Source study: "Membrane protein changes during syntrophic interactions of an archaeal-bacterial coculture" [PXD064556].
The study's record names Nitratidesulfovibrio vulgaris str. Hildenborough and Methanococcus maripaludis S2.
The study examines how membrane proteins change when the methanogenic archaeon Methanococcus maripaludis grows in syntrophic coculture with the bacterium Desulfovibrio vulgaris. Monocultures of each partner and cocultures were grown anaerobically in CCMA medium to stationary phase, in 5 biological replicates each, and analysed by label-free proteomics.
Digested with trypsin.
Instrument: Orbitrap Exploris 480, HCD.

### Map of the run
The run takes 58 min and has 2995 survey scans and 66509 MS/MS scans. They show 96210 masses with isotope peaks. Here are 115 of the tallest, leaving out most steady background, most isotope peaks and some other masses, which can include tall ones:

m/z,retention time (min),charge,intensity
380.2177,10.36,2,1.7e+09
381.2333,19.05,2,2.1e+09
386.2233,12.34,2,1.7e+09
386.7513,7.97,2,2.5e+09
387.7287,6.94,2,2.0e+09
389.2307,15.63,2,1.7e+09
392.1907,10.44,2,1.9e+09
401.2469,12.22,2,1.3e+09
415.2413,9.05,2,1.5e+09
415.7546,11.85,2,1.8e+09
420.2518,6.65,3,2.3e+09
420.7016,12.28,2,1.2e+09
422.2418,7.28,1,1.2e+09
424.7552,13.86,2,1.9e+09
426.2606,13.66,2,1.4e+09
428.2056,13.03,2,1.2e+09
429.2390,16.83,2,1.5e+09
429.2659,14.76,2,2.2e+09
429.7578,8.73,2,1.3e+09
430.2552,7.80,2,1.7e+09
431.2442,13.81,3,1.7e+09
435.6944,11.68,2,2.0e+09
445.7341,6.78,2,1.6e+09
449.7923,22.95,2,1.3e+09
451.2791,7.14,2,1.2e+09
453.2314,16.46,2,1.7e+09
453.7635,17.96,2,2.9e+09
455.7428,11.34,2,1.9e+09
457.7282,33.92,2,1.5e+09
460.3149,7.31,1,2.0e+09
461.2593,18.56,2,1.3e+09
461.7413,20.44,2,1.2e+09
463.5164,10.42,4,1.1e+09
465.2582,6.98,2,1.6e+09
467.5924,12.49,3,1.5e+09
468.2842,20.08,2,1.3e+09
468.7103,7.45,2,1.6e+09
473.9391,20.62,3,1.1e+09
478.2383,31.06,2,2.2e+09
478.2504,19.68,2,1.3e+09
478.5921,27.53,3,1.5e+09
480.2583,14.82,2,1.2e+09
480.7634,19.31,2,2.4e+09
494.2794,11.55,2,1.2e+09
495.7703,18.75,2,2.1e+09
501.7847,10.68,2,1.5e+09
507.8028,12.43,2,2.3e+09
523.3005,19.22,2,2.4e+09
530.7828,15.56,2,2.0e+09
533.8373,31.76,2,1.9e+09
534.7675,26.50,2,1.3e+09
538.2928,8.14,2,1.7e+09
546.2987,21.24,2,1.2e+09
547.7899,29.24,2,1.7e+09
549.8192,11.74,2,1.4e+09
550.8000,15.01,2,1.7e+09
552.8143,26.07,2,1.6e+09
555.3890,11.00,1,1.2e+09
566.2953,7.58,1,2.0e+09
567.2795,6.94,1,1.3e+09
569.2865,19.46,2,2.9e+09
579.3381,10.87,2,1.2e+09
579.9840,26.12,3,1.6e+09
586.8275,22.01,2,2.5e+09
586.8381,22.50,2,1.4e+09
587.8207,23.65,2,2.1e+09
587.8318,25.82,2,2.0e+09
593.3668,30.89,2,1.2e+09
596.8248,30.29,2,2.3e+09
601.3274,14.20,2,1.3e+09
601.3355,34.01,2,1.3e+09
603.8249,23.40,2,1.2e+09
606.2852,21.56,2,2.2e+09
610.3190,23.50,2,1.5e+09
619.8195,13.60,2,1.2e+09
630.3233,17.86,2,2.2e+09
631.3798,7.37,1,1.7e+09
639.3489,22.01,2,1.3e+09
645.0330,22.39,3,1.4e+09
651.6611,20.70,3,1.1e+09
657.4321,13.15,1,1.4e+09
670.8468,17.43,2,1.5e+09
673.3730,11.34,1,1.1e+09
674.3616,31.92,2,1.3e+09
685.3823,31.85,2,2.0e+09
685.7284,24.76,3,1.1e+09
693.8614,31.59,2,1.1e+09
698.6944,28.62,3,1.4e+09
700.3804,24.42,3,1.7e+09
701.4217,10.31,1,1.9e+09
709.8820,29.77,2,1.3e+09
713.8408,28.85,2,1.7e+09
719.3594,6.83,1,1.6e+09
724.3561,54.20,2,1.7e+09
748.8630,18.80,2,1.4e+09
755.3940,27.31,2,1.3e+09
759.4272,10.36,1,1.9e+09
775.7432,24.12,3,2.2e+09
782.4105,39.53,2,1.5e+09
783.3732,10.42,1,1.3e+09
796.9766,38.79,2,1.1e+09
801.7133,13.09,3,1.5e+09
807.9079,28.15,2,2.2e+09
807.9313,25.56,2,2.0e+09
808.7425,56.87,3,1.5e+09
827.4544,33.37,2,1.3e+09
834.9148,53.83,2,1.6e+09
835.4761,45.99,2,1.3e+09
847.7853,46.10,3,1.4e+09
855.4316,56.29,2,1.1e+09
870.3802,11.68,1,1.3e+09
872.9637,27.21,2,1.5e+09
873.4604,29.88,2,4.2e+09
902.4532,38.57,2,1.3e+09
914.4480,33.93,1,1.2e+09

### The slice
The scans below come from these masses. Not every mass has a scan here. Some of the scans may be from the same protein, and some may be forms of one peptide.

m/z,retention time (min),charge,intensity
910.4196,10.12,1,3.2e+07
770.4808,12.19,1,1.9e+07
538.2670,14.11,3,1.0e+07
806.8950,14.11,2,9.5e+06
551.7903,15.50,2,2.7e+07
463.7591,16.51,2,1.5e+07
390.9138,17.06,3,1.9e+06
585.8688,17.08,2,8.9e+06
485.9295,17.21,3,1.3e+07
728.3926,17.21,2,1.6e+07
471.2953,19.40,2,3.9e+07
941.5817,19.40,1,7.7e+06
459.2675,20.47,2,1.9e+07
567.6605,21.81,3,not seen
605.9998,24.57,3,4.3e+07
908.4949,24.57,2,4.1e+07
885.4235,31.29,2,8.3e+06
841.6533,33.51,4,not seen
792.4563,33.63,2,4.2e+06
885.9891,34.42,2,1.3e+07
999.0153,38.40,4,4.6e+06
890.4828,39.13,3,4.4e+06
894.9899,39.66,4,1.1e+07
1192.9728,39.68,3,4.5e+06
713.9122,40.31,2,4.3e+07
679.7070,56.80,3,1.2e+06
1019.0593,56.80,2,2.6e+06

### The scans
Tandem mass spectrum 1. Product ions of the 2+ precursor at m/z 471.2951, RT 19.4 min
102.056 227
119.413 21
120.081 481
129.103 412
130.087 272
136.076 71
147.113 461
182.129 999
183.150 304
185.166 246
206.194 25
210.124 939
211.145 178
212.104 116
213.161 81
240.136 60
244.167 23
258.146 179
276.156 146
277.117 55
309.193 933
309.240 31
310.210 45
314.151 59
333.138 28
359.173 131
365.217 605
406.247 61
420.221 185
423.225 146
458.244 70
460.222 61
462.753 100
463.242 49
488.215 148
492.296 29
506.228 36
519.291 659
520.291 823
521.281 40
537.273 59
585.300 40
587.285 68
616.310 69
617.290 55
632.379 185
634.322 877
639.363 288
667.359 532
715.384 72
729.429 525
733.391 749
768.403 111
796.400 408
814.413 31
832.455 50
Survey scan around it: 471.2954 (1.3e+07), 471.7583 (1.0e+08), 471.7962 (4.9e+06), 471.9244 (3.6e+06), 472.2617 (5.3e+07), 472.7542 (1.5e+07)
Peaks accounted for: 420.221 = y4, 519.291 = y5, 632.379 = y6, 729.429 = y7, 365.217 = y7²⁺, 213.161 = b2, 310.210 = b3, 185.166 = a2
Match: LVPIVSSAR [good]
Source protein: Oxidoreductase, 2-nitropropane dioxygenase family (DVU_2064, Q72AD3, Nitratidesulfovibrio vulgaris)

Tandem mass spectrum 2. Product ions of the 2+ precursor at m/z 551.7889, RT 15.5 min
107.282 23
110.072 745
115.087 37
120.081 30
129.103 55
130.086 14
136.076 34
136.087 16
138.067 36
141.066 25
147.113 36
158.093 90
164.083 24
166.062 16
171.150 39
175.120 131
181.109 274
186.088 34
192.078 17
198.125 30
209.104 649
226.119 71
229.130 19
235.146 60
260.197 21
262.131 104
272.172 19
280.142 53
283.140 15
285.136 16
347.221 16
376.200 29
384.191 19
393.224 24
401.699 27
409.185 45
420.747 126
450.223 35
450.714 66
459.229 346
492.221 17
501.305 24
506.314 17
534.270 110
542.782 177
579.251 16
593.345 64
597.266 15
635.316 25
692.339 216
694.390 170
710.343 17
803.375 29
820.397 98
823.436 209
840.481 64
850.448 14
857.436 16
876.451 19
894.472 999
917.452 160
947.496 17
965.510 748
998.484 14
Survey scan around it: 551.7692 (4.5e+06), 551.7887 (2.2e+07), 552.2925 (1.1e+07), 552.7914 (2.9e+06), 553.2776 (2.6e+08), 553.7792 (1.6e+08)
Peaks accounted for: 175.120 = y1, 393.224 = y3, 506.314 = y4, 593.345 = y5, 694.390 = y6, 823.436 = y7, 894.472 = y8, 965.510 = y9, 209.104 = b2, 280.142 = b3, 409.185 = b4, 597.266 = b6, 710.343 = b7, 158.093 = y1-NH3, 229.130 = y2-NH3, 376.200 = y3-NH3, 947.496 = y9-H2O, 262.131 = b3-H2O, 492.221 = b5-H2O, 579.251 = b6-H2O, 692.339 = b7-H2O, 181.109 = a2, 542.782 = precursor-H2O²⁺, 110.072 = imm H, 120.081 = imm F
Match: HAAETSIFAR [firm]
Source protein: Cation-transporting ATPase, E1-E2 family (DVU_1993, Q72AJ9, Nitratidesulfovibrio vulgaris)
Likely also present: NAPQGTPFDR, charge 2, m/z 551.77; its peaks: 186.088 = b2, 283.140 = b3, 534.270 = y4, 635.316 = y5, 820.397 = y7, 917.452 = y8

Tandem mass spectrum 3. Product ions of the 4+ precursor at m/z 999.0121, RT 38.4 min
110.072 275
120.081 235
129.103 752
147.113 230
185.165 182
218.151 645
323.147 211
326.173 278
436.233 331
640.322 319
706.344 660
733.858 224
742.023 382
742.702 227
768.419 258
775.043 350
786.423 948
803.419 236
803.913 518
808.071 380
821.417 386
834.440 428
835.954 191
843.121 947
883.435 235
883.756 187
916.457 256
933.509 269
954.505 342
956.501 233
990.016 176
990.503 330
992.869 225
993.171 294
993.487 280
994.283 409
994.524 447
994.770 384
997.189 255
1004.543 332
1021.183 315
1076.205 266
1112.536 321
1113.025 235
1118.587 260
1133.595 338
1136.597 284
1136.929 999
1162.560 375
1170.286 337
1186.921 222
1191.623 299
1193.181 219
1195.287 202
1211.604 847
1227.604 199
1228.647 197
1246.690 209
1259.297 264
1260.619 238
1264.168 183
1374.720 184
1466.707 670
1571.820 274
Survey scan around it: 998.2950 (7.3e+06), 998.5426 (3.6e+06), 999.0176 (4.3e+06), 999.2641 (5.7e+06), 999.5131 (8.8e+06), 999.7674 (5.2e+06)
Peaks accounted for: 147.113 = y1, 218.151 = y2, 706.344 = y6, 834.440 = y7, 933.509 = y8, 1004.543 = y9, 1133.595 = y10, 1246.690 = y11, 1571.820 = y14, 786.423 = y14²⁺, 835.954 = y15²⁺, 1118.587 = y20²⁺, 1264.168 = y23²⁺, 843.121 = y23³⁺, 323.147 = b4, 436.233 = b5, 640.322 = b7, 768.419 = b8, 994.524 = b10, 1466.707 = b14, 733.858 = b14²⁺, 1112.536 = b21²⁺, 742.023 = b21³⁺, 775.043 = b22³⁺, 1211.604 = b23²⁺, 808.071 = b23³⁺, 883.435 = b25³⁺, 916.457 = b26³⁺, 1259.297 = b35³⁺, 129.103 = y1-H2O, 1228.647 = y11-H2O, 326.173 = int(VPE), 110.072 = imm H, 120.081 = imm F
Match: AGGHLGFKPEEIDDPGHSLEHVVPEVIEAVKPFEDAK [firm]
Source protein: Oxidoreductase, 2-nitropropane dioxygenase family (DVU_2064, Q72AD3, Nitratidesulfovibrio vulgaris)

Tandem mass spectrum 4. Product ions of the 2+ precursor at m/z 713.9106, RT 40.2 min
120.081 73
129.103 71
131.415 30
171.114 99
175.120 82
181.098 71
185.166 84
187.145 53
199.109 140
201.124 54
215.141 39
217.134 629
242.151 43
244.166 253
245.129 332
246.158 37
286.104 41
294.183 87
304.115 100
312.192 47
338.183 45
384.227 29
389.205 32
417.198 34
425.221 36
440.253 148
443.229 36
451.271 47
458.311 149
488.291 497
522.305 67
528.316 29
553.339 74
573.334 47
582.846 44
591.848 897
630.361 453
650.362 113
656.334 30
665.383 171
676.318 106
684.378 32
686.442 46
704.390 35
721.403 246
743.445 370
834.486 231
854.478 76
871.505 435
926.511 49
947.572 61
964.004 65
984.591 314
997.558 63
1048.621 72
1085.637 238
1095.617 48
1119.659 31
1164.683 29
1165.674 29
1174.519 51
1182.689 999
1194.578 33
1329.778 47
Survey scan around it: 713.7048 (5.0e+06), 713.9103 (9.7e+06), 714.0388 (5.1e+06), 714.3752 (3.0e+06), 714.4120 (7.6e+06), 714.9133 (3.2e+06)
Peaks accounted for: 175.120 = y1, 246.158 = y2, 458.311 = y4, 573.334 = y5, 630.361 = y6, 743.445 = y7, 871.505 = y8, 984.591 = y9, 1085.637 = y10, 1182.689 = y11, 591.848 = y11²⁺, 665.383 = y12²⁺, 245.129 = b2, 443.229 = b4, 684.378 = b6, 854.478 = b8, 1164.683 = y11-H2O, 1165.674 = y11-NH3, 582.846 = y11-H2O²⁺, 425.221 = b4-H2O, 217.134 = a2, 171.114 = int(IG), 181.098 = int(PT-H2O), 187.145 = int(TL-CO), 199.109 = int(PT), 215.141 = int(TL), 242.151 = int(LQ), 294.183 = int(PTL-H2O), 312.192 = int(PTL), 440.253 = int(PTLQ), 553.339 = int(PTLQI), 120.081 = imm F
Match: PFPTLQIGDLVAR [firm]
Source protein: Oxidoreductase, 2-nitropropane dioxygenase family (DVU_2064, Q72AD3, Nitratidesulfovibrio vulgaris)
Likely also present: TSDIAGDGTTTATILAQAIYR, charge 3, m/z 713.71; its peaks: 304.115 = b3, 338.183 = y2, 417.198 = b4, 451.271 = y3, 522.305 = y4, 650.362 = y5, 721.403 = y6, 834.486 = y7, 947.572 = y8, 1048.621 = y9, 1119.659 = y10

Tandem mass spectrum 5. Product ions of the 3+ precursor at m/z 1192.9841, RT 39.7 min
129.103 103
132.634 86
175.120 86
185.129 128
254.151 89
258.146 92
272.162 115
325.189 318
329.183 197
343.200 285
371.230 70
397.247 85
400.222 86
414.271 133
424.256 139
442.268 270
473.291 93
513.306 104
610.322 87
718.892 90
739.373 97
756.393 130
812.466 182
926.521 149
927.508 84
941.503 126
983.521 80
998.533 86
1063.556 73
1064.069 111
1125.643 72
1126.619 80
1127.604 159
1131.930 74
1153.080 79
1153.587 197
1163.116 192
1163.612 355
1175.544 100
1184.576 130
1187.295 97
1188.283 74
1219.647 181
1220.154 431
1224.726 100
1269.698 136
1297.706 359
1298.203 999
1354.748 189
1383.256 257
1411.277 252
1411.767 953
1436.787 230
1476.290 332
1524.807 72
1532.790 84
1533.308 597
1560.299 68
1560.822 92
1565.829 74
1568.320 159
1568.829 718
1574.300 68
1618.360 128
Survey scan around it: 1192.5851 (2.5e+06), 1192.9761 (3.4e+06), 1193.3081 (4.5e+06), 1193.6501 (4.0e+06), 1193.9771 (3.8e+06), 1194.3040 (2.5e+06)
Peaks accounted for: 175.120 = y1, 473.291 = y4, 812.466 = y7, 926.521 = y8, 1125.643 = y10, 1224.726 = y11, 1436.787 = y13, 718.892 = y13²⁺, 1565.829 = y14, 941.503 = y17²⁺, 1063.556 = y19²⁺, 1127.604 = y21²⁺, 1163.116 = y22²⁺, 1219.647 = y23²⁺, 1297.706 = y25²⁺, 1411.277 = y28²⁺, 1532.790 = y30²⁺, 1568.320 = y31²⁺, 185.129 = b2, 272.162 = b3, 343.200 = b4, 442.268 = b5, 513.306 = b6, 756.393 = b8, 983.521 = b11, 254.151 = b3-H2O, 325.189 = b4-H2O, 424.256 = b5-H2O, 610.322 = b7-NH3, 739.373 = b8-NH3, 414.271 = a5, 1187.295 = precursor-NH3³⁺, 258.146 = int(SAV), 329.183 = int(ASAV), 1163.612 = y22²⁺+i, 1220.154 = y23²⁺+i, 1298.203 = y25²⁺+i
Match: LASAVANEGGIGVIAGAMIGMKEPDVAKNPIEANLR [good]
Source protein: Oxidoreductase, 2-nitropropane dioxygenase family (DVU_2064, Q72AD3, Nitratidesulfovibrio vulgaris)

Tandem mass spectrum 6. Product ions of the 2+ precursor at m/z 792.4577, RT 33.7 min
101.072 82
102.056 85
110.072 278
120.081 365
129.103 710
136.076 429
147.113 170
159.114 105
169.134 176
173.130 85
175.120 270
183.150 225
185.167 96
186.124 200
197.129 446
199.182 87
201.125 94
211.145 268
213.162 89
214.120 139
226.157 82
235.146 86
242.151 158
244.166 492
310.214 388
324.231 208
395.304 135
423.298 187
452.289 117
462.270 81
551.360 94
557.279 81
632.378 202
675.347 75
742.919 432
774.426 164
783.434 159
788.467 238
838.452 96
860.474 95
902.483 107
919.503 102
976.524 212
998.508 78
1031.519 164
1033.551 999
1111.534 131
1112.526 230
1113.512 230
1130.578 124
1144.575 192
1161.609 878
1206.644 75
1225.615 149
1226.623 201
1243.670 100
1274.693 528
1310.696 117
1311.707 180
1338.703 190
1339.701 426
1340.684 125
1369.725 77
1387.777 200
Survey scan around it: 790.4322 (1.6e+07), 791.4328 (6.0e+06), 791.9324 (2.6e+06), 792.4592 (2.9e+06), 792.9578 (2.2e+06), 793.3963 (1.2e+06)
Peaks accounted for: 175.120 = y1, 462.270 = y4, 632.378 = y6, 788.467 = y8, 919.503 = y9, 976.524 = y10, 1033.551 = y11, 1161.609 = y12, 1274.693 = y13, 1387.777 = y14, 742.919 = y15²⁺, 197.129 = b2, 310.214 = b3, 423.298 = b4, 551.360 = b5, 902.483 = y9-NH3, 1144.575 = y12-NH3, 169.134 = a2, 395.304 = a4, 173.130 = int(IS-CO), 183.150 = int(PI-CO), 201.125 = int(IS), 211.145 = int(PI), 214.120 = int(GVG), 242.151 = int(IQ), 324.231 = int(PII), 452.289 = int(PIIQ), 101.072 = imm Q
Match: VPIIQGGMGVGISLSR [firm]
Source protein: Oxidoreductase, 2-nitropropane dioxygenase family (DVU_2064, Q72AD3, Nitratidesulfovibrio vulgaris)

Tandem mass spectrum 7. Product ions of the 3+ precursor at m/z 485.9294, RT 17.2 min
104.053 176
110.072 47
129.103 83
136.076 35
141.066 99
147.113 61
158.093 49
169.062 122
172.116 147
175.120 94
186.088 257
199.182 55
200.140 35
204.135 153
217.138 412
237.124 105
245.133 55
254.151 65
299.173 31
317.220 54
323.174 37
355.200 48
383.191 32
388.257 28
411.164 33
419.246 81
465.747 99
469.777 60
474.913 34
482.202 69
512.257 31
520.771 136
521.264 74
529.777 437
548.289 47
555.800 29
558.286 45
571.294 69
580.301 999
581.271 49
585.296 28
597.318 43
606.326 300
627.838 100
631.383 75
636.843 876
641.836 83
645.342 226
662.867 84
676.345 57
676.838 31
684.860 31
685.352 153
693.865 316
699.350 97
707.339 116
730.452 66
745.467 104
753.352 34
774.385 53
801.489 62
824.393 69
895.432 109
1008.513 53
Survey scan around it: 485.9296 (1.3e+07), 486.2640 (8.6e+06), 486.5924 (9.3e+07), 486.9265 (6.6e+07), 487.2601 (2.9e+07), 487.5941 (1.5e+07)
Peaks accounted for: 147.113 = y1, 204.135 = y2, 317.220 = y3, 388.257 = y4, 631.383 = y7, 730.452 = y8, 801.489 = y9, 469.777 = y10²⁺, 555.800 = y12²⁺, 606.326 = y13²⁺, 662.867 = y14²⁺, 245.133 = b2, 129.103 = y1-H2O, 597.318 = y13-H2O²⁺, 217.138 = a2, 411.164 = int(TGDH), 104.053 = imm M, 110.072 = imm H
Match: MITGDHAVTAAAIGK [firm]
Source protein: Cation-transporting ATPase, E1-E2 family (DVU_1993, Q72AJ9, Nitratidesulfovibrio vulgaris)
Likely also present: ANLTQREPEMLR, charge 3, m/z 486.59; its peaks: 175.120 = y1, 186.088 = b2, 299.173 = b3, 419.246 = y3, 548.289 = y4, 645.342 = y5, 774.385 = y6

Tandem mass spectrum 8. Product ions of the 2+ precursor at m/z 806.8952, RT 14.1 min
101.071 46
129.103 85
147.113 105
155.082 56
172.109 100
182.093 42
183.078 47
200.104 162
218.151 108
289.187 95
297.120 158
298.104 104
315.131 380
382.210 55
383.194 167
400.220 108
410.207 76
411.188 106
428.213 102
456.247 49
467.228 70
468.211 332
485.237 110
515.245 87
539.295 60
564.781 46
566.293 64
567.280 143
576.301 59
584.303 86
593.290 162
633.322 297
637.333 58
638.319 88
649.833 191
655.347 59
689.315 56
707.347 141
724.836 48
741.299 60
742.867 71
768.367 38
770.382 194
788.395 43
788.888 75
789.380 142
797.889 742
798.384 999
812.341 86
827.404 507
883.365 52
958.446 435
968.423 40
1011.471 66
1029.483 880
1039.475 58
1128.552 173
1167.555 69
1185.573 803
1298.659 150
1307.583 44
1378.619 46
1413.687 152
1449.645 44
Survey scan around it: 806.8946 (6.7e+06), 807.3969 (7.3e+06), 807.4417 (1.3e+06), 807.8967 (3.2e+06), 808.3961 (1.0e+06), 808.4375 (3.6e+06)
Peaks accounted for: 147.113 = y1, 218.151 = y2, 289.187 = y3, 576.301 = y6, 633.322 = y7, 770.382 = y8, 827.404 = y9, 958.446 = y10, 1029.483 = y11, 515.245 = y11²⁺, 1128.552 = y12, 564.781 = y12²⁺, 1185.573 = y13, 593.290 = y13²⁺, 1298.659 = y14, 649.833 = y14²⁺, 1413.687 = y15, 707.347 = y15²⁺, 742.867 = y16²⁺, 200.104 = b2, 315.131 = b3, 428.213 = b4, 485.237 = b5, 584.303 = b6, 655.347 = b7, 129.103 = y1-H2O, 400.220 = y4-H2O, 1011.471 = y11-H2O, 1167.555 = y13-H2O, 182.093 = b2-H2O, 183.078 = b2-NH3, 297.120 = b3-H2O, 298.104 = b3-NH3, 410.207 = b4-H2O, 411.188 = b4-NH3, 467.228 = b5-H2O, 468.211 = b5-NH3, 566.293 = b6-H2O, 567.280 = b6-NH3, 637.333 = b7-H2O, 638.319 = b7-NH3, 768.367 = b8-H2O, 1307.583 = b14-NH3, 1378.619 = b15-NH3, 689.315 = b15-H2O²⁺, 1449.645 = b16-NH3, 724.836 = b16-H2O²⁺, 101.071 = a1, 172.109 = a2, 797.889 = precursor-H2O²⁺, 798.384 = precursor-NH3²⁺
Match: QADIGVAMGHGGTEAAK [firm]
Source protein: Cation-transporting ATPase, E1-E2 family (DVU_1993, Q72AJ9, Nitratidesulfovibrio vulgaris)

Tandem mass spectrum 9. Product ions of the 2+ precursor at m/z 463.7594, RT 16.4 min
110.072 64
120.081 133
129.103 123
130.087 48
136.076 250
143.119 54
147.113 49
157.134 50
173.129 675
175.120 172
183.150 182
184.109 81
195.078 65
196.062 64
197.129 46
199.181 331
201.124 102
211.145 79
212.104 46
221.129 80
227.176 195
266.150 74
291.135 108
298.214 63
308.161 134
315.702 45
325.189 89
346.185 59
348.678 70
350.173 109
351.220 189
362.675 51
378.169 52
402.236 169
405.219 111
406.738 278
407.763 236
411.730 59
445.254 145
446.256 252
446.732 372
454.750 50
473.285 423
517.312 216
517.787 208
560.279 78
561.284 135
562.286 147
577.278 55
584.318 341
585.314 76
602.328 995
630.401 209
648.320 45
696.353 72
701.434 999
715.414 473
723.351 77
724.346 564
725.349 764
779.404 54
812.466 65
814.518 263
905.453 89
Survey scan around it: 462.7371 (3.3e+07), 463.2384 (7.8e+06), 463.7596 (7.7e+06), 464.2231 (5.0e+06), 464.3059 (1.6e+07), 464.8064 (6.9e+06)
Against scan 5, this peptide measures about 2650.43 Da lighter. Shared peaks include that scan's y1, y4 and y7.
Peaks accounted for: 175.120 = y1, 473.285 = y4, 602.328 = y5, 715.414 = y6, 812.466 = y7, 406.738 = y7²⁺, 212.104 = b2, 325.189 = b3, 584.318 = y5-H2O, 195.078 = b2-NH3, 308.161 = b3-NH3, 184.109 = a2, 454.750 = precursor-H2O²⁺
Match: NPIEANLR [firm]
Source protein: Oxidoreductase, 2-nitropropane dioxygenase family (DVU_2064, Q72AD3, Nitratidesulfovibrio vulgaris)
Likely also present: ILAIDKVR, charge 2, m/z 464.31; its peaks: 227.176 = b2, 298.214 = b3, 517.312 = y4, 701.434 = y6, 814.518 = y7

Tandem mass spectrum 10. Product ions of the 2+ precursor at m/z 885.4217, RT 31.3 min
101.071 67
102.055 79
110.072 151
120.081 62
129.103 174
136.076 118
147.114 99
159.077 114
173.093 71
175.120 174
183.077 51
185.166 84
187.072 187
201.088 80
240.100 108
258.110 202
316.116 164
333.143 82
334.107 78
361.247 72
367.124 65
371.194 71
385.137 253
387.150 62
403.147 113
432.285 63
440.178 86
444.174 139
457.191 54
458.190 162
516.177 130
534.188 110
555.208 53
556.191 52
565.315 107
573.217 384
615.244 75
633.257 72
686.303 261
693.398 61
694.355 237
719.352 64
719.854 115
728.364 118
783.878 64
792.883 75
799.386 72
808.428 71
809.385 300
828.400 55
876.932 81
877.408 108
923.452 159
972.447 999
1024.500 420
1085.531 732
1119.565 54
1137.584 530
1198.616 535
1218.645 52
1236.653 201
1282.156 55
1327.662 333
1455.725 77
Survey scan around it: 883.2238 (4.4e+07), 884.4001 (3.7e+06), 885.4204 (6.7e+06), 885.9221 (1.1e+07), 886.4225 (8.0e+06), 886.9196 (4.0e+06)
Peaks accounted for: 147.114 = y1, 361.247 = y3, 432.285 = y4, 693.398 = y6, 808.428 = y7, 923.452 = y8, 1024.500 = y9, 1137.584 = y10, 1236.653 = y11, 201.088 = b2, 403.147 = b4, 534.188 = b5, 633.257 = b6, 129.103 = y1-H2O, 1119.565 = y10-H2O, 1218.645 = y11-H2O, 183.077 = b2-H2O, 385.137 = b4-H2O, 516.177 = b5-H2O, 615.244 = b6-H2O, 102.055 = a1, 173.093 = a2, 334.107 = int(SDM), 120.081 = imm F
Match: EASDMVLTDDNFATIK [firm]
Source protein: Cation-transporting ATPase, E1-E2 family (DVU_1993, Q72AJ9, Nitratidesulfovibrio vulgaris)

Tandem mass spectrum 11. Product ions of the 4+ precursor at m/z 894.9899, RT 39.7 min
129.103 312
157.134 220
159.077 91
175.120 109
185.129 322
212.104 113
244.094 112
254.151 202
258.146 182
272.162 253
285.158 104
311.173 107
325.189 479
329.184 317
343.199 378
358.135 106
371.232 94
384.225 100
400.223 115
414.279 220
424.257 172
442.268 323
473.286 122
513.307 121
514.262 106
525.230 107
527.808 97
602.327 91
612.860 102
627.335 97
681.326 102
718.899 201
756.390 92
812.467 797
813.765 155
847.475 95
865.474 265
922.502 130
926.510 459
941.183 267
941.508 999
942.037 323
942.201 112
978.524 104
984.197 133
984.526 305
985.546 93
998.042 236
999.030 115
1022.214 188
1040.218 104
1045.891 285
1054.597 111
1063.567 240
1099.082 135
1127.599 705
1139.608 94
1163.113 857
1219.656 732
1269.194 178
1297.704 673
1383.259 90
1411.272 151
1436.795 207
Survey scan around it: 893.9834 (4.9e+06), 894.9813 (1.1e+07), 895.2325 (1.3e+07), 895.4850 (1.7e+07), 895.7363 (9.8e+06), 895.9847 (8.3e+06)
The same neutral mass as scan 5, in a different charge state and at about the same time. The peaks in common include that scan's y13²⁺, y17²⁺, y19²⁺, y21²⁺, y22²⁺, y23²⁺, y25²⁺ and y28²⁺.
Peaks accounted for: 175.120 = y1, 473.286 = y4, 602.327 = y5, 812.467 = y7, 926.510 = y8, 1054.597 = y9, 527.808 = y9²⁺, 612.860 = y11²⁺, 1436.795 = y13, 718.899 = y13²⁺, 847.475 = y15²⁺, 941.508 = y17²⁺, 998.042 = y18²⁺, 1063.567 = y19²⁺, 1099.082 = y20²⁺, 1127.599 = y21²⁺, 1163.113 = y22²⁺, 1219.656 = y23²⁺, 1269.194 = y24²⁺, 1297.704 = y25²⁺, 865.474 = y25³⁺, 1411.272 = y28²⁺, 941.183 = y28³⁺, 984.197 = y29³⁺, 1022.214 = y30³⁺, 1045.891 = y31³⁺, 185.129 = b2, 272.162 = b3, 343.199 = b4, 442.268 = b5, 513.307 = b6, 756.390 = b8, 1139.608 = b13, 922.502 = b29³⁺, 254.151 = b3-H2O, 325.189 = b4-H2O, 424.257 = b5-H2O, 157.134 = a2, 159.077 = int(AS), 212.104 = int(NP), 244.094 = int(NE), 258.146 = int(KE), 285.158 = int(VAN), 329.184 = int(ASAV), 358.135 = int(NEGG), 984.526 = y29³⁺+i
Match: LASAVANEGGIGVIAGAMIGMKEPDVAKNPIEANLR [good]
Source protein: Oxidoreductase, 2-nitropropane dioxygenase family (DVU_2064, Q72AD3, Nitratidesulfovibrio vulgaris)

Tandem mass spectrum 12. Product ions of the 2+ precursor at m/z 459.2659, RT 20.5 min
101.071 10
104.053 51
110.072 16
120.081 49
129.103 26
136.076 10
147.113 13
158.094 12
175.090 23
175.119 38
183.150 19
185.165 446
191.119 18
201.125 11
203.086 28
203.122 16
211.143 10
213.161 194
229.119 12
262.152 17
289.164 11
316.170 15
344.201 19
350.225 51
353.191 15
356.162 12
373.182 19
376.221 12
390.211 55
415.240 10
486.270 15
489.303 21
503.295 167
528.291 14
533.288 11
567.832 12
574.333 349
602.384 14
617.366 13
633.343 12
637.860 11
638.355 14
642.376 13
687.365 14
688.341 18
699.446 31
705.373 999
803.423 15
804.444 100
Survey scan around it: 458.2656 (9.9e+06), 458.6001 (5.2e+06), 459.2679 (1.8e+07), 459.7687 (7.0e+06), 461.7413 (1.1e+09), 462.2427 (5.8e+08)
Peaks accounted for: 175.119 = y1, 262.152 = y2, 390.211 = y3, 503.295 = y4, 574.333 = y5, 705.373 = y6, 353.191 = y6²⁺, 804.444 = y7, 213.161 = b2, 344.201 = b3, 415.240 = b4, 158.094 = y1-NH3, 373.182 = y3-NH3, 486.270 = y4-NH3, 687.365 = y6-H2O, 688.341 = y6-NH3, 185.165 = a2, 175.090 = int(MA-CO), 203.086 = int(MA), 316.170 = int(MAL), 101.071 = imm Q, 104.053 = imm M
Match: LVMALQSR [firm]
Source protein: Cation-transporting ATPase, E1-E2 family (DVU_1993, Q72AJ9, Nitratidesulfovibrio vulgaris)

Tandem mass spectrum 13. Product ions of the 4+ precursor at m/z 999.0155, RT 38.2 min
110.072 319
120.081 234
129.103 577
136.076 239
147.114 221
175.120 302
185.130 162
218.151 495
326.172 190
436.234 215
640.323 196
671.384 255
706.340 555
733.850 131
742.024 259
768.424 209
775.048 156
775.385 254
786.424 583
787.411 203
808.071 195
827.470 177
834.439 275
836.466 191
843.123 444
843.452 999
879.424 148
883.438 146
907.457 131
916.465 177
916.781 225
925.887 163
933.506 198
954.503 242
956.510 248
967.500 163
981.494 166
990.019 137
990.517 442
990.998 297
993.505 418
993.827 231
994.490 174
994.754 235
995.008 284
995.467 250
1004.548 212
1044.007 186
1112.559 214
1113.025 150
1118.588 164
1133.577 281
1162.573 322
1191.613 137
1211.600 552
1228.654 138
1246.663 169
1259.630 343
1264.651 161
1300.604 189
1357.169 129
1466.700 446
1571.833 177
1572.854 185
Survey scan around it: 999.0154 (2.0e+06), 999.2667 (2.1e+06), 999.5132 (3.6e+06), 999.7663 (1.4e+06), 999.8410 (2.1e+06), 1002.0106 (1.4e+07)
The same precursor as scan 3 and at about the same time. Shared peaks include that scan's y8, y9, y10, y11, y14, y14²⁺, y20²⁺ and y23³⁺.
Peaks accounted for: 147.114 = y1, 218.151 = y2, 706.340 = y6, 834.439 = y7, 933.506 = y8, 1004.548 = y9, 1133.577 = y10, 1246.663 = y11, 1571.833 = y14, 786.424 = y14²⁺, 1118.588 = y20²⁺, 843.123 = y23³⁺, 436.234 = b5, 640.323 = b7, 768.424 = b8, 1466.700 = b14, 733.850 = b14²⁺, 879.424 = b17²⁺, 1044.007 = b20²⁺, 742.024 = b21³⁺, 775.048 = b22³⁺, 1211.600 = b23²⁺, 808.071 = b23³⁺, 883.438 = b25³⁺, 916.465 = b26³⁺, 129.103 = y1-H2O, 1228.654 = y11-H2O, 994.490 = precursor-H2O⁴⁺, 994.754 = precursor-NH3⁴⁺, 326.172 = int(VPE), 110.072 = imm H, 120.081 = imm F, 775.385 = b22³⁺+i, 843.452 = y23³⁺+i, 995.008 = precursor-NH3⁴⁺+i
Match: AGGHLGFKPEEIDDPGHSLEHVVPEVIEAVKPFEDAK [firm]
Source protein: Oxidoreductase, 2-nitropropane dioxygenase family (DVU_2064, Q72AD3, Nitratidesulfovibrio vulgaris)

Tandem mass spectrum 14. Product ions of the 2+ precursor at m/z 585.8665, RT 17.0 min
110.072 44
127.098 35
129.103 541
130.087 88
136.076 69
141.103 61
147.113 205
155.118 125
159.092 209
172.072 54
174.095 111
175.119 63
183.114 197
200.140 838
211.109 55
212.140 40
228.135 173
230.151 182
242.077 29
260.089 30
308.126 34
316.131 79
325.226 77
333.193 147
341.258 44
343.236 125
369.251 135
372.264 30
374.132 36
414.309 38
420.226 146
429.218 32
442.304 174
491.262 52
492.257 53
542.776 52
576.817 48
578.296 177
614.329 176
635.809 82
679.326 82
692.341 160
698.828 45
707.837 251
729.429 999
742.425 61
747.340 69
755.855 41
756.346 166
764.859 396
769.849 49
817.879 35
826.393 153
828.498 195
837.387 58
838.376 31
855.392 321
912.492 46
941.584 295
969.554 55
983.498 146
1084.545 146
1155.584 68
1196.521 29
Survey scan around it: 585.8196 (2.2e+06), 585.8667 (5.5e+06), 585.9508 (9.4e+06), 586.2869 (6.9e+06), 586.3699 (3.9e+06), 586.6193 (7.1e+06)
Compared with scan 1, the neutral mass is about 229.14 Da heavier. Shared peaks include that scan's y4 and y7. Moved by the same mass: that scan's b2 to 442.304 (b4 here).
Peaks accounted for: 175.119 = y1, 333.193 = y3, 420.226 = y4, 729.429 = y7, 828.498 = y8, 941.584 = y9, 230.151 = b2, 343.236 = b3, 442.304 = b4, 212.140 = b2-H2O, 325.226 = b3-H2O, 414.309 = a4, 341.258 = int(KLV)
Match: TKLVPIVSSAR [firm]
Source protein: Oxidoreductase, 2-nitropropane dioxygenase family (DVU_2064, Q72AD3, Nitratidesulfovibrio vulgaris)
Likely also present: NLNGSDATKYNSASWK, charge 3, m/z 585.95; its peaks: 147.113 = y1, 228.135 = b2, 491.262 = y4, 578.296 = y5, 692.341 = y6, 983.498 = y8, 1084.545 = y9, 1155.584 = y10

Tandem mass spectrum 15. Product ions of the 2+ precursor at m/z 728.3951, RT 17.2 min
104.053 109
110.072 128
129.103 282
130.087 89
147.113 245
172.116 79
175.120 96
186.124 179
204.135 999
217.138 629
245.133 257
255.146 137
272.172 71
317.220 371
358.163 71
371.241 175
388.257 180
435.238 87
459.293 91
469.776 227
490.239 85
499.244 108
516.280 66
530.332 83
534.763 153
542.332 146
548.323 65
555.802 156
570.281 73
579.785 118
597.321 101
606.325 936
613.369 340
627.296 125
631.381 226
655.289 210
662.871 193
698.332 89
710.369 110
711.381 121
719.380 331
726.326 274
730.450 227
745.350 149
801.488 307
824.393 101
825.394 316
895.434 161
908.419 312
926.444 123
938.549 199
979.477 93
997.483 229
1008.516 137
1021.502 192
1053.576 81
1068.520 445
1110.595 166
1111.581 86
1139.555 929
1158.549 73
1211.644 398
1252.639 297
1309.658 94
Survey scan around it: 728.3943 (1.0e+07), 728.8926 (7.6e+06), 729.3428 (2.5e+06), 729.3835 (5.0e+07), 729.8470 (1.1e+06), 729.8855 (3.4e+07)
Same neutral mass as scan 7, in a different charge state and at about the same time. Shared peaks include scan 7's y4, y7, y8, y9, y10²⁺, y12²⁺, y13²⁺ and y14²⁺.
Peaks accounted for: 147.113 = y1, 204.135 = y2, 317.220 = y3, 388.257 = y4, 459.293 = y5, 530.332 = y6, 631.381 = y7, 730.450 = y8, 801.488 = y9, 938.549 = y10, 469.776 = y10²⁺, 1053.576 = y11, 1110.595 = y12, 555.802 = y12²⁺, 1211.644 = y13, 606.325 = y13²⁺, 662.871 = y14²⁺, 245.133 = b2, 655.289 = b6, 726.326 = b7, 825.394 = b8, 926.444 = b9, 997.483 = b10, 499.244 = b10²⁺, 1068.520 = b11, 534.763 = b11²⁺, 1139.555 = b12, 570.281 = b12²⁺, 1252.639 = b13, 1309.658 = b14, 129.103 = y1-H2O, 130.087 = y1-NH3, 186.124 = y2-H2O, 613.369 = y7-H2O, 597.321 = y13-H2O²⁺, 979.477 = b10-H2O, 490.239 = b10-H2O²⁺, 217.138 = a2, 627.296 = a6, 698.332 = a7, 719.380 = precursor-H2O²⁺, 104.053 = imm M, 110.072 = imm H
Match: MITGDHAVTAAAIGK [good]
Source protein: Cation-transporting ATPase, E1-E2 family (DVU_1993, Q72AJ9, Nitratidesulfovibrio vulgaris)

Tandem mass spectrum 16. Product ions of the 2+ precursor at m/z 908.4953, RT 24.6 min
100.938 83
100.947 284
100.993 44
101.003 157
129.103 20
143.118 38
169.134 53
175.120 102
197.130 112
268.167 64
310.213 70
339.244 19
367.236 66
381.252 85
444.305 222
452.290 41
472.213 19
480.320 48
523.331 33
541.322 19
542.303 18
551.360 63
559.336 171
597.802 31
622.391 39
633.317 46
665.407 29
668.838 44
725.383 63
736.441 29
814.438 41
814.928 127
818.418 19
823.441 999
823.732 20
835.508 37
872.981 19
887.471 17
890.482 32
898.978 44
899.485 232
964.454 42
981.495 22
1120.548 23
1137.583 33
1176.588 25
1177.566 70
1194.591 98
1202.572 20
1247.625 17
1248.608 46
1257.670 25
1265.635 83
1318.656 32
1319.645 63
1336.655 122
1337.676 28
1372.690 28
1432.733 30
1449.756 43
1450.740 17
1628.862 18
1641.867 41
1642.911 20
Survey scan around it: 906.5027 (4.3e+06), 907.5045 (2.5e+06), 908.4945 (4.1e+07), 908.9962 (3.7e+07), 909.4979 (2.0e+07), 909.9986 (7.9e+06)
Peaks accounted for: 175.120 = y1, 444.305 = y3, 559.336 = y4, 818.418 = y7, 981.495 = y8, 1137.583 = y10, 1194.591 = y11, 597.802 = y11²⁺, 1265.635 = y12, 633.317 = y12²⁺, 1336.655 = y13, 668.838 = y13²⁺, 1449.756 = y14, 725.383 = y14²⁺, 823.441 = y16²⁺, 872.981 = y17²⁺, 268.167 = b3, 367.236 = b4, 480.320 = b5, 551.360 = b6, 622.391 = b7, 736.441 = b9, 835.508 = b10, 1257.670 = b14, 1372.690 = b15, 1641.867 = b17, 541.322 = y4-H2O, 542.303 = y4-NH3, 964.454 = y8-NH3, 1120.548 = y10-NH3, 1176.588 = y11-H2O, 1177.566 = y11-NH3, 1247.625 = y12-H2O, 1248.608 = y12-NH3, 1318.656 = y13-H2O, 1319.645 = y13-NH3, 1432.733 = y14-NH3, 1628.862 = y16-NH3, 814.438 = y16-H2O²⁺, 814.928 = y16-NH3²⁺, 143.118 = a2, 339.244 = a4, 899.485 = precursor-H2O²⁺, 169.134 = int(VP-CO), 197.130 = int(VP), 310.213 = int(PVI), 381.252 = int(PVIA), 452.290 = int(PVIAA)
Match: AVPVIAAGGVYSGDDIRR [firm]
Source protein: Oxidoreductase, 2-nitropropane dioxygenase family (DVU_2064, Q72AD3, Nitratidesulfovibrio vulgaris)

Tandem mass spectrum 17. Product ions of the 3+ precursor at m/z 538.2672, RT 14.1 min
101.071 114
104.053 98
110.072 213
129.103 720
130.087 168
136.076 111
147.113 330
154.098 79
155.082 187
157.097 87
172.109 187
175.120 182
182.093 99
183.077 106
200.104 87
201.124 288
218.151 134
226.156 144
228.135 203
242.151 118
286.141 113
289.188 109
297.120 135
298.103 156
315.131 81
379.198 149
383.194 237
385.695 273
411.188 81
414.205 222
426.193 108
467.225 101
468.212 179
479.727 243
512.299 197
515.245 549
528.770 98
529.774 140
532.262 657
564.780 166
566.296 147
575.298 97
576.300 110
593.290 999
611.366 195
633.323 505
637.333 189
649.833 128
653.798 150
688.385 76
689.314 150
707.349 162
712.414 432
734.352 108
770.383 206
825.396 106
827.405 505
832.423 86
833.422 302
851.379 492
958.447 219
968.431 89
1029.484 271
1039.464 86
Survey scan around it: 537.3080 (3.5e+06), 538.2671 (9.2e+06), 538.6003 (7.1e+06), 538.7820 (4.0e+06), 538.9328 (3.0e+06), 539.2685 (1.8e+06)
The same neutral mass as scan 8, at another charge and at about the same time. Shared peaks include that scan's y9, y10, y11, y11²⁺, y12²⁺, y13²⁺, y14²⁺ and y15²⁺.
Peaks accounted for: 147.113 = y1, 218.151 = y2, 289.188 = y3, 576.300 = y6, 633.323 = y7, 770.383 = y8, 385.695 = y8²⁺, 827.405 = y9, 414.205 = y9²⁺, 958.447 = y10, 479.727 = y10²⁺, 1029.484 = y11, 515.245 = y11²⁺, 564.780 = y12²⁺, 593.290 = y13²⁺, 649.833 = y14²⁺, 707.349 = y15²⁺, 200.104 = b2, 315.131 = b3, 129.103 = y1-H2O, 130.087 = y1-NH3, 201.124 = y2-NH3, 734.352 = y16-NH3²⁺, 182.093 = b2-H2O, 183.077 = b2-NH3, 297.120 = b3-H2O, 298.103 = b3-NH3, 411.188 = b4-NH3, 467.225 = b5-H2O, 468.212 = b5-NH3, 566.296 = b6-H2O, 637.333 = b7-H2O, 825.396 = b9-H2O, 653.798 = b14-H2O²⁺, 689.314 = b15-H2O²⁺, 101.071 = a1, 172.109 = a2, 532.262 = precursor-H2O³⁺, 157.097 = int(GV), 228.135 = int(GVA), 286.141 = int(DIG), 104.053 = imm M, 110.072 = imm H
Match: QADIGVAMGHGGTEAAK [firm]
Source protein: Cation-transporting ATPase, E1-E2 family (DVU_1993, Q72AJ9, Nitratidesulfovibrio vulgaris)

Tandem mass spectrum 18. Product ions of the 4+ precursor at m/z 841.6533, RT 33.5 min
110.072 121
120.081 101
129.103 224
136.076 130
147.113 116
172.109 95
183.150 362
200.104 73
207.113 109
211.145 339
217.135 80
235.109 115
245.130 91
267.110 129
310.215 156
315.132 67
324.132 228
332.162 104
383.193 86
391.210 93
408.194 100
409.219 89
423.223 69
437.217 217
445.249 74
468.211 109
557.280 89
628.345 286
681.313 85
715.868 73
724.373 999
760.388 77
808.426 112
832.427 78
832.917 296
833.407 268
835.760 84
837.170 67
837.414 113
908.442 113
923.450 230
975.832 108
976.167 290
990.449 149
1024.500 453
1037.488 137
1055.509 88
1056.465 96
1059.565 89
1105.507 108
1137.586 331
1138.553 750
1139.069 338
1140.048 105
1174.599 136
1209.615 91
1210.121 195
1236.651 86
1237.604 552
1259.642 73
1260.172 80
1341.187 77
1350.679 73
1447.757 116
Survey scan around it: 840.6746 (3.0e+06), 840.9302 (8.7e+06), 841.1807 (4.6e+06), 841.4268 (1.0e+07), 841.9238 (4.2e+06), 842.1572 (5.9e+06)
Compared with scan 10, this peptide measures about 1593.76 Da heavier. Shared peaks include scan 10's y1, y7, y8, y9, y10 and y11.
Peaks accounted for: 147.113 = y1, 808.426 = y7, 923.450 = y8, 1024.500 = y9, 1137.586 = y10, 1236.651 = y11, 1055.509 = y31³⁺, 200.104 = b2, 315.132 = b3, 1037.488 = b11, 129.103 = y1-H2O, 1350.679 = y12-NH3, 468.211 = b5-NH3, 990.449 = b21-NH3²⁺, 1105.507 = b23-NH3²⁺, 172.109 = a2, 445.249 = int(MVLT), 110.072 = imm H, 120.081 = imm F
Match: QADIGVAMGHGGTEAAKEASDMVLTDDNFATIK [good]
Source protein: Cation-transporting ATPase, E1-E2 family (DVU_1993, Q72AJ9, Nitratidesulfovibrio vulgaris)

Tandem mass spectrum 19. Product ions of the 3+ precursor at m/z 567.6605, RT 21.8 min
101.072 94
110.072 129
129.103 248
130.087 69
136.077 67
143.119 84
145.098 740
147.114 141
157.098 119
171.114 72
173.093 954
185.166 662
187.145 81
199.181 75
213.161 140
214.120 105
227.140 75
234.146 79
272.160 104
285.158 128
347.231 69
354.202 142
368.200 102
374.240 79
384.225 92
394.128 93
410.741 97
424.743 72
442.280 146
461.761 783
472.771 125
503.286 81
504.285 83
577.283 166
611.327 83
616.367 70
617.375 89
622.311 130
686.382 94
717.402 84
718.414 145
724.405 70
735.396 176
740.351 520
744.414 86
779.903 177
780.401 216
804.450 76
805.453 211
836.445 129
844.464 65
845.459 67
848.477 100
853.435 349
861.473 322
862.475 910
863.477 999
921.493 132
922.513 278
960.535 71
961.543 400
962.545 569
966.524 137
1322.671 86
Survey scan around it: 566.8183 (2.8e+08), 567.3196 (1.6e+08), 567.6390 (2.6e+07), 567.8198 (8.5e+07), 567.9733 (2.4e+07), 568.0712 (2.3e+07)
Peaks accounted for: -
Match: unidentified
Several fragments fit a peptide of similar m/z: TAVGSTLENLK, charge 2, m/z 566.82; its peaks: 147.114 = y1, 173.093 = b2, 272.160 = b3, 374.240 = y3, 503.286 = y4, 616.367 = y5, 804.450 = y7, 861.473 = y8, 960.535 = y9

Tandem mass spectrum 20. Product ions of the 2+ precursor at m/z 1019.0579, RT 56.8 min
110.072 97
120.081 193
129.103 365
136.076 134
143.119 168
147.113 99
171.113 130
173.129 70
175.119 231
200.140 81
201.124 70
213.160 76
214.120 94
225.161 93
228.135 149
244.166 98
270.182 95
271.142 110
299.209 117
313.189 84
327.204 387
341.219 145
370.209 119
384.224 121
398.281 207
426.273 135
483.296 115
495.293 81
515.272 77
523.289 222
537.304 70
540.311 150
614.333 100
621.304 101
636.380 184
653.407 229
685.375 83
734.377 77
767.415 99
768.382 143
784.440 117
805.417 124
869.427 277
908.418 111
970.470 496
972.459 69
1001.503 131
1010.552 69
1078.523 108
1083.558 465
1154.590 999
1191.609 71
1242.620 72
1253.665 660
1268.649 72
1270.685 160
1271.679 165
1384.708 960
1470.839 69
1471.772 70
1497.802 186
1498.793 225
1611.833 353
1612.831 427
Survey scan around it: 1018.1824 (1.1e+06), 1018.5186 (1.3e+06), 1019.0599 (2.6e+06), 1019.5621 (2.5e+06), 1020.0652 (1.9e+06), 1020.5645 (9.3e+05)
Peaks accounted for: 175.119 = y1, 621.304 = y5, 768.382 = y6, 869.427 = y7, 970.470 = y8, 1083.558 = y9, 1154.590 = y10, 1253.665 = y11, 1384.708 = y12, 1497.802 = y13, 1611.833 = y14, 171.113 = b2, 270.182 = b3, 327.204 = b4, 426.273 = b5, 540.311 = b6, 653.407 = b7, 784.440 = b8, 523.289 = b6-NH3, 636.380 = b7-NH3, 767.415 = b8-NH3, 143.119 = a2, 299.209 = a4, 398.281 = a5, 1010.552 = precursor-NH3²⁺, 200.140 = int(NI-CO), 213.160 = int(IV), 214.120 = int(VN), 228.135 = int(NI), 271.142 = int(GVN), 370.209 = int(VGVN), 384.224 = int(GVNI), 120.081 = imm F, 1498.793 = y13+i, 1612.831 = y14+i
Match: GIVGVNIMVALTTFSEMVR [firm]
Source protein: Oxidoreductase, 2-nitropropane dioxygenase family (DVU_2064, Q72AD3, Nitratidesulfovibrio vulgaris)

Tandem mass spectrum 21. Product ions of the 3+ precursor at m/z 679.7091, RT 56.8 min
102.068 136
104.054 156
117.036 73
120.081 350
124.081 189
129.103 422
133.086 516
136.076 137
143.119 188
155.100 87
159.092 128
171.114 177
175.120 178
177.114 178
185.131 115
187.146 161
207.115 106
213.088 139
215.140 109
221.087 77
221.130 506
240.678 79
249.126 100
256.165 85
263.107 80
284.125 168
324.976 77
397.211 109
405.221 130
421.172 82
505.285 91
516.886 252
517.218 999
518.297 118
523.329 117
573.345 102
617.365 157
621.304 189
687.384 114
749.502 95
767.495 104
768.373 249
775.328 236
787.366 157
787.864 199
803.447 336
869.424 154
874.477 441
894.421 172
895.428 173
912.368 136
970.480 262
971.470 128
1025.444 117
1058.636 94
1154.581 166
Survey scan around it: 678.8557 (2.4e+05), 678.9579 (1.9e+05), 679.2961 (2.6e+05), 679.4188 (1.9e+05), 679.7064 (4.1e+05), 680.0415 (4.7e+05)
The same neutral mass as scan 20, in a different charge state and at about the same time. Shared peaks include that scan's b2, y1, y5, y6, y7, y8 and y10.
Peaks accounted for: 175.120 = y1, 621.304 = y5, 768.373 = y6, 869.424 = y7, 970.480 = y8, 1154.581 = y10, 171.114 = b2, 143.119 = a2, 256.165 = int(VGV), 104.054 = imm M, 120.081 = imm F
Match: GIVGVNIMVALTTFSEMVR [good]
Source protein: Oxidoreductase, 2-nitropropane dioxygenase family (DVU_2064, Q72AD3, Nitratidesulfovibrio vulgaris)

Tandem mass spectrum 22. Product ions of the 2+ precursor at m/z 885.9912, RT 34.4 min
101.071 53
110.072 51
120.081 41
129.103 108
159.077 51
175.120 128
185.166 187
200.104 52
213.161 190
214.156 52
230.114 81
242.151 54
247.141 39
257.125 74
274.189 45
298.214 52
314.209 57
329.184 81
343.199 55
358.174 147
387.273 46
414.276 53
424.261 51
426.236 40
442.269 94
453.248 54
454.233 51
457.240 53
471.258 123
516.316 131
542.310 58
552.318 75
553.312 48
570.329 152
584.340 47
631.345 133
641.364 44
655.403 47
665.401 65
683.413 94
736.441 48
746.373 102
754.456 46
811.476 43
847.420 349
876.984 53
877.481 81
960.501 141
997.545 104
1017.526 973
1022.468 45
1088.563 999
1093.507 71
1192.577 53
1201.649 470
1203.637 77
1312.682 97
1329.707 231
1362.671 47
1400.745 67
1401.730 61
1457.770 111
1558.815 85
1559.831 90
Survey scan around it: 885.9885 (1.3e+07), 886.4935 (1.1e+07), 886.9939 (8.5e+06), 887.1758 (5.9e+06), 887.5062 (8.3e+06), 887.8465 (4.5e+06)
Peaks accounted for: 175.120 = y1, 274.189 = y2, 387.273 = y3, 516.316 = y4, 631.345 = y5, 746.373 = y6, 847.420 = y7, 960.501 = y8, 1017.526 = y9, 1088.563 = y10, 1201.649 = y11, 1329.707 = y12, 1400.745 = y13, 1457.770 = y14, 1558.815 = y15, 213.161 = b2, 314.209 = b3, 442.269 = b5, 570.329 = b6, 683.413 = b7, 754.456 = b8, 811.476 = b9, 1312.682 = y12-NH3, 424.261 = b5-H2O, 552.318 = b6-H2O, 665.401 = b7-H2O, 736.441 = b8-H2O, 185.166 = a2, 414.276 = a5, 876.984 = precursor-H2O²⁺, 877.481 = precursor-NH3²⁺, 159.077 = int(TG), 200.104 = int(AQ), 214.156 = int(QL-CO), 230.114 = int(TGA), 242.151 = int(QL), 257.125 = int(GAQ), 343.199 = int(LTGA), 358.174 = int(TGAQ), 101.071 = imm Q, 1559.831 = y15+i
Match: VLTGAQLAGLTDDELVR [firm]
Source protein: Cation-transporting ATPase, E1-E2 family (DVU_1993, Q72AJ9, Nitratidesulfovibrio vulgaris)

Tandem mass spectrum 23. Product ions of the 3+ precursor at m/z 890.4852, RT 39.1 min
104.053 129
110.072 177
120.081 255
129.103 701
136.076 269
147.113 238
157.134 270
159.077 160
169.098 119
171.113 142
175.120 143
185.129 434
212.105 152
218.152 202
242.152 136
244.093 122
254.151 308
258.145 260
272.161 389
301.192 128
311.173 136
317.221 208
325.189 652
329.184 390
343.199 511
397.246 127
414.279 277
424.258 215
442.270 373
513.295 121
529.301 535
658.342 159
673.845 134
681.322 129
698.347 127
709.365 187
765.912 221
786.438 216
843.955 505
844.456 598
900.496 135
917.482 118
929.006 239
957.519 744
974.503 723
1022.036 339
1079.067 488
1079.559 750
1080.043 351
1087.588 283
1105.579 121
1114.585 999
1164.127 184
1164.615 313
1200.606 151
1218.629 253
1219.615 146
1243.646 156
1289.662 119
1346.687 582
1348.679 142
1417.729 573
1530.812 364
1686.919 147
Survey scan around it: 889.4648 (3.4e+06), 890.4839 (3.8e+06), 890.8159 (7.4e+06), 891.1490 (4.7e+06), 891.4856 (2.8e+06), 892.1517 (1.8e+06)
Relative to scan 5, the neutral mass is about 907.50 Da lighter. The peaks in common include that scan's b2, b3, b4 and b5. Shifted by that mass, divided by the ion's charge: scan 5's y10 to 218.152 (y2 here), y11 to 317.221 (y3 here), y13 to 529.301 (y5 here), y14 to 658.342 (y6 here), y21²⁺ to 673.845 (y13²⁺ here).
Peaks accounted for: 147.113 = y1, 218.152 = y2, 317.221 = y3, 529.301 = y5, 658.342 = y6, 786.438 = y7, 917.482 = y8, 974.503 = y9, 1087.588 = y10, 1218.629 = y11, 1289.662 = y12, 1346.687 = y13, 673.845 = y13²⁺, 1417.729 = y14, 709.365 = y14²⁺, 1530.812 = y15, 765.912 = y15²⁺, 1686.919 = y17, 843.955 = y17²⁺, 900.496 = y18²⁺, 929.006 = y19²⁺, 957.519 = y20²⁺, 1022.036 = y21²⁺, 1079.067 = y22²⁺, 1114.585 = y23²⁺, 1164.127 = y24²⁺, 185.129 = b2, 272.161 = b3, 343.199 = b4, 442.270 = b5, 129.103 = y1-H2O, 1200.606 = y11-H2O, 1105.579 = y23-H2O²⁺, 254.151 = b3-H2O, 325.189 = b4-H2O, 424.258 = b5-H2O, 157.134 = a2, 159.077 = int(AS), 171.113 = int(AV), 242.152 = int(AVA), 244.093 = int(NE), 258.145 = int(KE), 329.184 = int(ASAV), 104.053 = imm M, 844.456 = y17²⁺+i
Match: LASAVANEGGIGVIAGAMIGMKEPDVAK [good]
Source protein: Oxidoreductase, 2-nitropropane dioxygenase family (DVU_2064, Q72AD3, Nitratidesulfovibrio vulgaris)

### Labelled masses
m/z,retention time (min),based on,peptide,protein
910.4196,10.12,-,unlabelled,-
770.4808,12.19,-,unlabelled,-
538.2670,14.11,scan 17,QADIGVAMGHGGTEAAK,"Cation-transporting ATPase, E1-E2 family (Q72AJ9)"
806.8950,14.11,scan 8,QADIGVAMGHGGTEAAK,"Cation-transporting ATPase, E1-E2 family (Q72AJ9)"
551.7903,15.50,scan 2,HAAETSIFAR,"Cation-transporting ATPase, E1-E2 family (Q72AJ9)"
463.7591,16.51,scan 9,NPIEANLR,"Oxidoreductase, 2-nitropropane dioxygenase family (Q72AD3)"
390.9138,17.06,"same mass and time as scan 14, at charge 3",TKLVPIVSSAR,"Oxidoreductase, 2-nitropropane dioxygenase family (Q72AD3)"
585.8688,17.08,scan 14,TKLVPIVSSAR,"Oxidoreductase, 2-nitropropane dioxygenase family (Q72AD3)"
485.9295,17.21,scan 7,MITGDHAVTAAAIGK,"Cation-transporting ATPase, E1-E2 family (Q72AJ9)"
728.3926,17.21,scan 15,MITGDHAVTAAAIGK,"Cation-transporting ATPase, E1-E2 family (Q72AJ9)"
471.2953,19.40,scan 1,LVPIVSSAR,"Oxidoreductase, 2-nitropropane dioxygenase family (Q72AD3)"
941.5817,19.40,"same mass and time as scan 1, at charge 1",LVPIVSSAR,"Oxidoreductase, 2-nitropropane dioxygenase family (Q72AD3)"
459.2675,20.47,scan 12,LVMALQSR,"Cation-transporting ATPase, E1-E2 family (Q72AJ9)"
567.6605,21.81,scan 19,unlabelled,-
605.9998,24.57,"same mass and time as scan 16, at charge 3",AVPVIAAGGVYSGDDIRR,"Oxidoreductase, 2-nitropropane dioxygenase family (Q72AD3)"
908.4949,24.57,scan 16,AVPVIAAGGVYSGDDIRR,"Oxidoreductase, 2-nitropropane dioxygenase family (Q72AD3)"
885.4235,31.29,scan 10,EASDMVLTDDNFATIK,"Cation-transporting ATPase, E1-E2 family (Q72AJ9)"
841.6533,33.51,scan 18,QADIGVAMGHGGTEAAKEASDMVLTDDNFATIK,"Cation-transporting ATPase, E1-E2 family (Q72AJ9)"
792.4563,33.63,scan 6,VPIIQGGMGVGISLSR,"Oxidoreductase, 2-nitropropane dioxygenase family (Q72AD3)"
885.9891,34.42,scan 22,VLTGAQLAGLTDDELVR,"Cation-transporting ATPase, E1-E2 family (Q72AJ9)"
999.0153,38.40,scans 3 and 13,AGGHLGFKPEEIDDPGHSLEHVVPEVIEAVKPFEDAK,"Oxidoreductase, 2-nitropropane dioxygenase family (Q72AD3)"
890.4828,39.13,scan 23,LASAVANEGGIGVIAGAMIGMKEPDVAK,"Oxidoreductase, 2-nitropropane dioxygenase family (Q72AD3)"
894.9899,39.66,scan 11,LASAVANEGGIGVIAGAMIGMKEPDVAKNPIEANLR,"Oxidoreductase, 2-nitropropane dioxygenase family (Q72AD3)"
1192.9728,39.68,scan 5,LASAVANEGGIGVIAGAMIGMKEPDVAKNPIEANLR,"Oxidoreductase, 2-nitropropane dioxygenase family (Q72AD3)"
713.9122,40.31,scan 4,PFPTLQIGDLVAR,"Oxidoreductase, 2-nitropropane dioxygenase family (Q72AD3)"
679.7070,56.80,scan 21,GIVGVNIMVALTTFSEMVR,"Oxidoreductase, 2-nitropropane dioxygenase family (Q72AD3)"
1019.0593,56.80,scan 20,GIVGVNIMVALTTFSEMVR,"Oxidoreductase, 2-nitropropane dioxygenase family (Q72AD3)"

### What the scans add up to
- Scans 1, 3, 4, 5, 6, 9, 11, 13, 14, 16, 20, 21 and 23: 10 peptides of Oxidoreductase, 2-nitropropane dioxygenase family (DVU_2064, Q72AD3, Nitratidesulfovibrio vulgaris). These scans cover residues 2-66, 81-99, 136-146, 173-209 and 212-229 of its 373 residues.
- Scans 2, 7, 8, 10, 12, 15, 17, 18 and 22: 7 peptides of Cation-transporting ATPase, E1-E2 family (DVU_1993, Q72AJ9, Nitratidesulfovibrio vulgaris). These scans cover residues 574-588, 605-631, 640-647 and 666-698 of its 917 residues.